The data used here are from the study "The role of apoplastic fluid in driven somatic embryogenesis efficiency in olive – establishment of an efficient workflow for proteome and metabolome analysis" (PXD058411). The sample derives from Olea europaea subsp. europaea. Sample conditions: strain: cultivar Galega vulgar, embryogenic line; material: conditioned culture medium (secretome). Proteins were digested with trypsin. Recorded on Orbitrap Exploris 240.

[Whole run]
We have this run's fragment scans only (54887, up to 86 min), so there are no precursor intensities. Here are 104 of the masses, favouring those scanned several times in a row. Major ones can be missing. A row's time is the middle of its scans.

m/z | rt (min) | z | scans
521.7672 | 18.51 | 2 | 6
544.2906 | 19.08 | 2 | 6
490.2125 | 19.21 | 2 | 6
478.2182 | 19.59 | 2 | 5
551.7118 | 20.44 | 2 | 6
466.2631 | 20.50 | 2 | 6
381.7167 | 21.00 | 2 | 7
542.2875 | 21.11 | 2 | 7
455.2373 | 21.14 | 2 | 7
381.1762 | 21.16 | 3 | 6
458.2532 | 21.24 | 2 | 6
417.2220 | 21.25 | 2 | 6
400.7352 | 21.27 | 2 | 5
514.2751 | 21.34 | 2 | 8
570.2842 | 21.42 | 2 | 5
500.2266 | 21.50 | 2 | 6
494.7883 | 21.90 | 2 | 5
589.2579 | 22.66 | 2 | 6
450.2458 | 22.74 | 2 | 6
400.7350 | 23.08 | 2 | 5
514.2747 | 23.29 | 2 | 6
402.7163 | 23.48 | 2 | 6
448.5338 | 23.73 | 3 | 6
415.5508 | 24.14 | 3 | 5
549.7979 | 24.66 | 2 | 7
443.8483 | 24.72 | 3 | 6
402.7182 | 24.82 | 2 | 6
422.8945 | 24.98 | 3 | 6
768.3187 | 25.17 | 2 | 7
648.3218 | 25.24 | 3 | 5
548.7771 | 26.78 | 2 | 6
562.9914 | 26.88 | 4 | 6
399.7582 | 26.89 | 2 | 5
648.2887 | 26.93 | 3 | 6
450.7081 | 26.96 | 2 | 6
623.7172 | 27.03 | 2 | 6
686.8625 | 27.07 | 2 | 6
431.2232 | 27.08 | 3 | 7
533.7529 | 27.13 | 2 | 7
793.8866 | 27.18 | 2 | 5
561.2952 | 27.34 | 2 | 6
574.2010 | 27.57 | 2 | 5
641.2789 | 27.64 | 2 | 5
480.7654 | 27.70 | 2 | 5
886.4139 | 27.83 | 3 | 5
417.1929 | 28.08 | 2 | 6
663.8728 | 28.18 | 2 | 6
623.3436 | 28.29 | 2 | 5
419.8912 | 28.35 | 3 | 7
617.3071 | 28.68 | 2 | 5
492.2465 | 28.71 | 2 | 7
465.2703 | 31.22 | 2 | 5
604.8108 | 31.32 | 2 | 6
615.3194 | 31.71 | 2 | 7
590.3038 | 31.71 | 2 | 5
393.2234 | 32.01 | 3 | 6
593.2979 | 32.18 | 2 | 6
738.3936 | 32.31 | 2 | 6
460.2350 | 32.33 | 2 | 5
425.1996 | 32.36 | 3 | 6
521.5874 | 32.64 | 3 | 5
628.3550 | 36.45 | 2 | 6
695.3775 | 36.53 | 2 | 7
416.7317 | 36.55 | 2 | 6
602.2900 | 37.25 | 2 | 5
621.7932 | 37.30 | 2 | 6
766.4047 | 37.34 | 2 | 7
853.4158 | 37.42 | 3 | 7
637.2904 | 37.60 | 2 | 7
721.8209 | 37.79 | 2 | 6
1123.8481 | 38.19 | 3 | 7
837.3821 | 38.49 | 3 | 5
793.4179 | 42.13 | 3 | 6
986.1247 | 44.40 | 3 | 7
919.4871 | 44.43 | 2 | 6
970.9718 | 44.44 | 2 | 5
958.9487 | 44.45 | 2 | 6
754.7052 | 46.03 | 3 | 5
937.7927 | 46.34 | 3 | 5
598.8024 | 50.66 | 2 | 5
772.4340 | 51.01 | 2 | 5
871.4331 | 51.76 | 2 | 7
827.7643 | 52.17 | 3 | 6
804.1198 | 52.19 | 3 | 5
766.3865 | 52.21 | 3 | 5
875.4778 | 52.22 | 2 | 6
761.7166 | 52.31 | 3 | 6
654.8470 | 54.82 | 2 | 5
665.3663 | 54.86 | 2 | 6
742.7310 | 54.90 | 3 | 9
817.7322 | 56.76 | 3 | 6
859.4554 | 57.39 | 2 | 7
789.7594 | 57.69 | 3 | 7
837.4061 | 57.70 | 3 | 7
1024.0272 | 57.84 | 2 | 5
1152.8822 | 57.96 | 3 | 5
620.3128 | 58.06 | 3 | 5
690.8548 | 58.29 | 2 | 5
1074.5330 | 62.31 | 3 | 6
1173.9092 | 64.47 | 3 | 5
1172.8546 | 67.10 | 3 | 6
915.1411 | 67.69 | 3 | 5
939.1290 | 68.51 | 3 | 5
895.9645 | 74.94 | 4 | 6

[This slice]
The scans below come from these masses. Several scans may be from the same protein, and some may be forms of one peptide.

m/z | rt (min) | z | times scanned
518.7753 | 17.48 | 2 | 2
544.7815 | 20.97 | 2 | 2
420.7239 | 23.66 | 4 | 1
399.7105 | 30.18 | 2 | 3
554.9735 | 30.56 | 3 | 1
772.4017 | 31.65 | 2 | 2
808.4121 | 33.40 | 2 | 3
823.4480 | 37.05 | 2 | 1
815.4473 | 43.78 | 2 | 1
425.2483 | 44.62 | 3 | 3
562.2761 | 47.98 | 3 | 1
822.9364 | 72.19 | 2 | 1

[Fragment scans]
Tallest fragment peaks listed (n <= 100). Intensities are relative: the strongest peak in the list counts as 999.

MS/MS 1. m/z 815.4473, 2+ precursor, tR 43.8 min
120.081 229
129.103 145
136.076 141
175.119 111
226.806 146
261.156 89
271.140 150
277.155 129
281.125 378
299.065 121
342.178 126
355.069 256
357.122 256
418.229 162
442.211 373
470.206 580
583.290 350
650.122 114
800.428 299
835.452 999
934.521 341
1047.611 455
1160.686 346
Ions assigned:
y1+ +R 175.119
y8+ 835.452
y8++ 418.229
y9+ +V 934.521
y10+ +I 1047.611
y11+ +L 1160.686
b4+ 357.122
b5+ +I 470.206
b6+ +L 583.290
a5+ 442.211
Leading candidate: (pyro)-QGGMILIVPQGAHAVR, 90%

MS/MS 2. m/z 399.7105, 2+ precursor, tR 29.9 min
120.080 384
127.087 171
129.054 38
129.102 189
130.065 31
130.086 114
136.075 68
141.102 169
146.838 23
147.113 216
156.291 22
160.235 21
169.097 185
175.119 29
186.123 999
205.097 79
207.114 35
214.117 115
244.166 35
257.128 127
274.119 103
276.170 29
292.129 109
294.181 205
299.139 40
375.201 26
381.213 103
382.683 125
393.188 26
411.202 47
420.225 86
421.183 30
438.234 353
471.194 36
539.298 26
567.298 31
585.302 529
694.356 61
Ions assigned:
y1+ +K 147.113
y2+ +F 294.181
y3+ +S 381.213
y4+ +G 438.234
y5+ +F 585.302
b2+ +NV 214.117
y1-H2O+ 129.102
y1-NH3+ 130.086
y2-H2O+ 276.170
y4-H2O+ 420.225
a2+ 186.123
int FG 205.097
int FGS-H2O 274.119
int FGS 292.129
Imm-F 120.080
Leading candidate: NVFGSFK, 99%

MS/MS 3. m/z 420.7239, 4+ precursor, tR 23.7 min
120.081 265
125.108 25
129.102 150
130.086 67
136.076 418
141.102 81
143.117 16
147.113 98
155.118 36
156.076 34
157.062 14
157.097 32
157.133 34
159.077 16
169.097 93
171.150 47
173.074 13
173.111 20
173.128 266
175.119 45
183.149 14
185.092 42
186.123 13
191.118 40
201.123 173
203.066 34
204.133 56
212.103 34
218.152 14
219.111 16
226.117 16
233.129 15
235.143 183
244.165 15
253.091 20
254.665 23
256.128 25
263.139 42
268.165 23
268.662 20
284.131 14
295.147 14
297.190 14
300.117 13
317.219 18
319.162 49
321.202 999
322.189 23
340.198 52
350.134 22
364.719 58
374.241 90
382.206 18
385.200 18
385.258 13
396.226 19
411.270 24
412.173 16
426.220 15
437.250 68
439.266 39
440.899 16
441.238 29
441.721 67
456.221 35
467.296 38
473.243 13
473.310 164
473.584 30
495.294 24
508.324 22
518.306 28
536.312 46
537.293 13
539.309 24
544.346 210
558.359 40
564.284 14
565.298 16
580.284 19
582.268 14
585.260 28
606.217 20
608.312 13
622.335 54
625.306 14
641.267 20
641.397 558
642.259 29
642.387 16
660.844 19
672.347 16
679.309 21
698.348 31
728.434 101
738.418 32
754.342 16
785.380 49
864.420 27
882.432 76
Ions assigned:
y1+ +K 147.113
y2+ +G 204.133
y3+ +N(deam) 319.162
y4+ +H 456.221
y5+ +E 585.260
y6+ +L 698.348
y7+ +S 785.380
y8+ +P 882.432
y8++ 441.721
y12++ 660.844
y12+++ 440.899
b2+ +VY 263.139
y1-H2O+ 129.102
y1-NH3+ 130.086
y2-H2O+ 186.123
y5-H2O++ 284.131
y8-H2O+ 864.420
b10-H2O++ 539.309
b12-H2O++ 672.347
a2+ 235.143
int PNK 340.198
int PPNK 437.250
int PNKV 439.266
int PSLEHN(deam) 679.309
Imm-Y 136.076
Leading candidate: VYPPNKVPSLEHN(deam)GK, 99%

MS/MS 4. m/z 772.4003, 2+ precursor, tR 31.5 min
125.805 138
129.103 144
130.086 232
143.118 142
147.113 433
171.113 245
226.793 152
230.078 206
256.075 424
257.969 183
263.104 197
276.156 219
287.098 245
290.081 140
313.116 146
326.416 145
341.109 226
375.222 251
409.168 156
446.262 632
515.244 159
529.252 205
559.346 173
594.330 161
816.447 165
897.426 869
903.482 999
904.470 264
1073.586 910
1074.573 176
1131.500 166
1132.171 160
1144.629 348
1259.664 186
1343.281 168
Ions assigned:
y1+ +K 147.113
y2+ +E 276.156
y3+ +V 375.222
y4+ +A 446.262
y5+ +I 559.346
y7+ +QE 816.447
y8+ +S 903.482
y10+ +GI 1073.586
y11+ +A 1144.629
b2+ +LG 171.113
y1-H2O+ 129.103
y1-NH3+ 130.086
a2+ 143.118
int ND 230.078
int GND 287.098
Leading candidate: LGNDAGISQEIAVEK, 99%

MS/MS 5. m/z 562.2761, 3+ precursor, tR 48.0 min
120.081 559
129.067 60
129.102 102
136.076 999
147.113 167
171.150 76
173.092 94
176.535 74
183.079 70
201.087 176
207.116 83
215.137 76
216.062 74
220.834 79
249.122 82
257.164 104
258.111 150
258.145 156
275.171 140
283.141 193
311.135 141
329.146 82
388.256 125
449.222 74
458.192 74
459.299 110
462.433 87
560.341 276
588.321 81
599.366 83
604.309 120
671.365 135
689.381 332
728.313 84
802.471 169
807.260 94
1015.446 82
Ions assigned:
y1+ +K 147.113
y2+ +Q 275.171
y3+ +L 388.256
y4+ +A 459.299
y5+ +T 560.341
y6+ +E 689.381
y7+ +L 802.471
b2+ +EA 201.087
b3+ +G 258.111
b4+ +A 329.146
b5+ +E 458.192
y1-H2O+ 129.102
y2-H2O+ 257.164
y2-NH3+ 258.145
y6-H2O+ 671.365
b2-H2O+ 183.079
b4-H2O+ 311.135
a2+ 173.092
int AG 129.067
Imm-F 120.081
Imm-Y 136.076
Leading candidate: EAGAEFDYLETALQK, 99%

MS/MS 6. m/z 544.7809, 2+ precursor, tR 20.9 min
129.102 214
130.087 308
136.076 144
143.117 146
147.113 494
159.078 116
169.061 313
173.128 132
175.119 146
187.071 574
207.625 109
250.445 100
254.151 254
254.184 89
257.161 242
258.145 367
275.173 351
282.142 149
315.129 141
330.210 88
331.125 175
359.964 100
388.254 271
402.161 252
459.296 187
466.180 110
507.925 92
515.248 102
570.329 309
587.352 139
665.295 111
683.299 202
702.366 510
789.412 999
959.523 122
Ions assigned:
y1+ +K 147.113
y2+ +Q 275.173
y3+ +L 388.254
y4+ +A 459.296
y5+ +Q 587.352
y6+ +D 702.366
y7+ +S 789.412
y9+ +GL 959.523
b2+ +EG 187.071
y1-H2O+ 129.102
y1-NH3+ 130.087
y2-H2O+ 257.161
y2-NH3+ 258.145
y5-NH3+ 570.329
b2-H2O+ 169.061
b3-H2O+ 282.142
b7-H2O+ 683.299
a2+ 159.078
int DQA 315.129
int SDQ 331.125
int SDQA 402.161
Leading candidate: EGLSDQALQK, 99%

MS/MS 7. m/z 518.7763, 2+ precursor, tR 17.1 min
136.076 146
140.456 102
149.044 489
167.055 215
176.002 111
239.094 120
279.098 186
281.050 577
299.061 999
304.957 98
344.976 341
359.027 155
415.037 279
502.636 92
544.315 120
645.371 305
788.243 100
Ions assigned:
y5+ 544.315
y6+ +T 645.371
b2+ +YD 279.098
Imm-Y 136.076
Leading candidate: YDITSGRPK, 90%

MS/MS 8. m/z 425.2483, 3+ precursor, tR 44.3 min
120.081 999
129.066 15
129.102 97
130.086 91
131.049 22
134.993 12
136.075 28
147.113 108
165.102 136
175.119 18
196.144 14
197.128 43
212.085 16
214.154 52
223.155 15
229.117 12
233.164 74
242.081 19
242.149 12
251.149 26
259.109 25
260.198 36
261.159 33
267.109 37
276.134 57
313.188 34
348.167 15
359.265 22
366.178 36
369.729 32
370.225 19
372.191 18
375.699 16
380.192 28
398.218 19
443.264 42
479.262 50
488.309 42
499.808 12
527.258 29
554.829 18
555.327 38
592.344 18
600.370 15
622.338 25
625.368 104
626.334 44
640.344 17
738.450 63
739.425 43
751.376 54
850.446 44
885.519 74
Ions assigned:
y1+ +K 147.113
y2+ +L 260.198
y3+ +V 359.265
y4+ +E 488.309
y5+ +H 625.368
y5++ 313.188
y6+ +L 738.450
y6++ 369.729
y7+ +F 885.519
y7++ 443.264
y8++ +I 499.808
b2+ +FQ 276.134
y1-H2O+ 129.102
y1-NH3+ 130.086
y9-H2O++ 554.829
y9-NH3++ 555.327
b2-NH3+ 259.109
b3-NH3+ 372.191
int QI-CO 214.154
int LH-CO 223.155
int EV 229.117
int IF-CO 233.164
int QI 242.149
int LH 251.149
int IF 261.159
int HE 267.109
int HEV-H2O 348.167
int HEV 366.178
int LHE 380.192
int FLH 398.218
int LHEV 479.262
int FLHE 527.258
Imm-F 120.081
Leading candidate: FQIFLHEVLK, 99%

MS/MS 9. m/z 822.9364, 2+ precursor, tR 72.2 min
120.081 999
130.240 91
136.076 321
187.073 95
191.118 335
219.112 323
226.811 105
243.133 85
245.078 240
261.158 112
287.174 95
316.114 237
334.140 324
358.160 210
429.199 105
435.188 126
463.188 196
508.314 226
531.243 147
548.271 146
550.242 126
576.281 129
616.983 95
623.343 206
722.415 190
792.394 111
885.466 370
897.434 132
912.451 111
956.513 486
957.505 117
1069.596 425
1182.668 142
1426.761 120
Ions assigned:
y4+ 508.314
y5+ +D 623.343
y6+ +V 722.415
y7+ +Y 885.466
y8+ +A 956.513
y9+ +L 1069.596
y10+ +L 1182.668
y12+ +DE 1426.761
b2+ +FA 219.112
b3+ +D 334.140
b4+ +E 463.188
a2+ 191.118
a4+ 435.188
int AD 187.073
int EL 243.133
int DE 245.078
int ADE 316.114
int DEL 358.160
int ADEL 429.199
Imm-F 120.081
Imm-Y 136.076
Leading candidate: FADELLAYVDTFIK, 90%

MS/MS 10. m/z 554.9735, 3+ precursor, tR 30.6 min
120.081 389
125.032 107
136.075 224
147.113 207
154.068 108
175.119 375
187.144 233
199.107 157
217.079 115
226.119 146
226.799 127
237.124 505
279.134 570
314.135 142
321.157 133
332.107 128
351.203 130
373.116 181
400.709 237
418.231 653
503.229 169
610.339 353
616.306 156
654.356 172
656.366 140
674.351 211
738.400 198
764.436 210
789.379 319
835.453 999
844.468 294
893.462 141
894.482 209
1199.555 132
Against scan 1, the neutral mass is about 33.02 Da heavier. Recurring here: that scan's y1+, y8+ and y8++. Shifted by that mass: that scan's b5+ to 503.229, b6+ to 616.306.
Ions assigned:
y1+ +R 175.119
y6+ 610.339
y7+ +Q 738.400
y8+ +P 835.453
y8++ 418.231
b5+ 503.229
b6+ +L 616.306
b4-NH3+ 373.116
Leading candidate: QGGM(ox)ILIVPQGAHAVR, 90%

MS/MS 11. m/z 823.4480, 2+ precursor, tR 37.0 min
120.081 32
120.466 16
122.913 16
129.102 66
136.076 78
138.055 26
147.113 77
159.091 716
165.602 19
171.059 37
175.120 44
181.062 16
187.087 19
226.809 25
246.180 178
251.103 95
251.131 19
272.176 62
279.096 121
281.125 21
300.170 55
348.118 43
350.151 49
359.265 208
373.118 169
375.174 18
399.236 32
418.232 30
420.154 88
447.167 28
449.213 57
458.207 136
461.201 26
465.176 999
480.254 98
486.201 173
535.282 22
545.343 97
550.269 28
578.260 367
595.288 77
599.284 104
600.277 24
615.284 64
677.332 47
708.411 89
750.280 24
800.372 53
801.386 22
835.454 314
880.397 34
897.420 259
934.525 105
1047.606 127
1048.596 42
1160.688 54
Compared with scan 1, the neutral mass is about 16.00 Da heavier. Recurring here: that scan's y1+, y8+, y8++, y9+, y10+ and y11+. Shifted by that mass: that scan's b4+ to 373.118, b5+ to 486.201, b6+ to 599.284.
Ions assigned:
y1+ +R 175.120
y8+ 835.454
y8++ 418.232
y9+ +V 934.525
y10+ +I 1047.606
y11+ +L 1160.688
b4+ 373.118
b5+ +I 486.201
b6+ +L 599.284
a5+ 458.207
Leading candidate: (pyro)-QGGM(ox)ILIVPQGAHAVR, 90%

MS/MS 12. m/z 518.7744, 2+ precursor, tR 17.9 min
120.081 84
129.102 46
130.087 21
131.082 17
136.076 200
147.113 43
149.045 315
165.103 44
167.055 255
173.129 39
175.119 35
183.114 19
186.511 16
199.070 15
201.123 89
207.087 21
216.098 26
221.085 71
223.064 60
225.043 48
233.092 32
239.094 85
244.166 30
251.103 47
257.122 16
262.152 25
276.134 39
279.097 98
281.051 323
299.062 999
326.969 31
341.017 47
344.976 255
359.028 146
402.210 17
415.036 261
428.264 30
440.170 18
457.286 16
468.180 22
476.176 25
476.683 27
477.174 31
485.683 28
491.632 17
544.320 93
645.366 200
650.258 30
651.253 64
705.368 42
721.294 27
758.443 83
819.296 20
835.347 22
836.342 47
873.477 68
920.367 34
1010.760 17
The same precursor as scan 7. Recurring here: scan 7's b2+, y5+ and y6+.
Ions assigned:
y1+ +K 147.113
y2+ +P 244.166
y4+ +GR 457.286
y5+ +S 544.320
y6+ +T 645.366
y7+ +I 758.443
y8+ +D 873.477
b2+ +YD 279.097
y1-H2O+ 129.102
y1-NH3+ 130.087
a2+ 251.103
Imm-Y 136.076
Leading candidate: YDITSGRPK, 99%

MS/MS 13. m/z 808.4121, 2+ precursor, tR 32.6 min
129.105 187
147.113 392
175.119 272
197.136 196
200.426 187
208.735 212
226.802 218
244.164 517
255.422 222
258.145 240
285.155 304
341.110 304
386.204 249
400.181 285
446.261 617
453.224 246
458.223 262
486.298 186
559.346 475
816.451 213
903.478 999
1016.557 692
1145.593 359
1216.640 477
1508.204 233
Ions assigned:
y1+ +K 147.113
y4+ +AVE 446.261
y5+ +I 559.346
y7+ +QE 816.451
y8+ +S 903.478
y9+ +I 1016.557
y10+ +E 1145.593
y11+ +A 1216.640
b3+ +LGN 285.155
b4+ +D 400.181
y2-H2O+ 258.145
int EISQ 458.223
Leading candidate: LGNDAEISQEIAVEK, 99%

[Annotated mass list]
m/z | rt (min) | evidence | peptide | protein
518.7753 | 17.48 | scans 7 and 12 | YDITSGRPK | glutathione transferase (A0A8S0QKB0)
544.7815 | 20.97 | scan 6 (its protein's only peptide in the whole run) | EGLSDQALQK | PLASMODESMATA CALLOSE-BINDING PROTEIN 3-like (A0A8S0TEC7) (rests on one peptide)
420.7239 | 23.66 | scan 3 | VYPPNKVPSLEHN(deam)GK | glutathione transferase (A0A8S0QKB0)
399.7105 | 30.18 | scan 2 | NVFGSFK | glutathione transferase (A0A8S0QKB0)
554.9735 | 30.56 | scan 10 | QGGM(ox)ILIVPQGAHAVR | Carbohydrate binding domain-containing (A0A8S0T8H2)
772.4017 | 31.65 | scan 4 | LGNDAGISQEIAVEK | Carbohydrate binding domain-containing (A0A8S0T8H2)
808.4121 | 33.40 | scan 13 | LGNDAEISQEIAVEK | a variant or close relative of Carbohydrate binding domain-containing (A0A8S0T8H2)
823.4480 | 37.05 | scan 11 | (pyro)-QGGM(ox)ILIVPQGAHAVR | Carbohydrate binding domain-containing (A0A8S0T8H2)
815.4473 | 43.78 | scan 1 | (pyro)-QGGMILIVPQGAHAVR | Carbohydrate binding domain-containing (A0A8S0T8H2)
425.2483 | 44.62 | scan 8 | FQIFLHEVLK | glutathione transferase (A0A8S0QKB0)
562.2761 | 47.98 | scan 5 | EAGAEFDYLETALQK | glutathione transferase (A0A8S0QKB0)
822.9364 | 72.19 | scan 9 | FADELLAYVDTFIK | glutathione transferase (A0A8S0QKB0)

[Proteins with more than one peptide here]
- Scans 1, 4, 10, 11 and 13: 3 peptides of Carbohydrate binding domain-containing (OLEA9_A030658, A0A8S0T8H2) or of its close relatives.
- Scans 2, 3, 5, 7, 8, 9 and 12: 6 peptides of glutathione transferase (OLEA9_A018645, A0A8S0QKB0). These scans cover residues 73-87, 118-138, 144-158 and 183-201 of its 235 residues.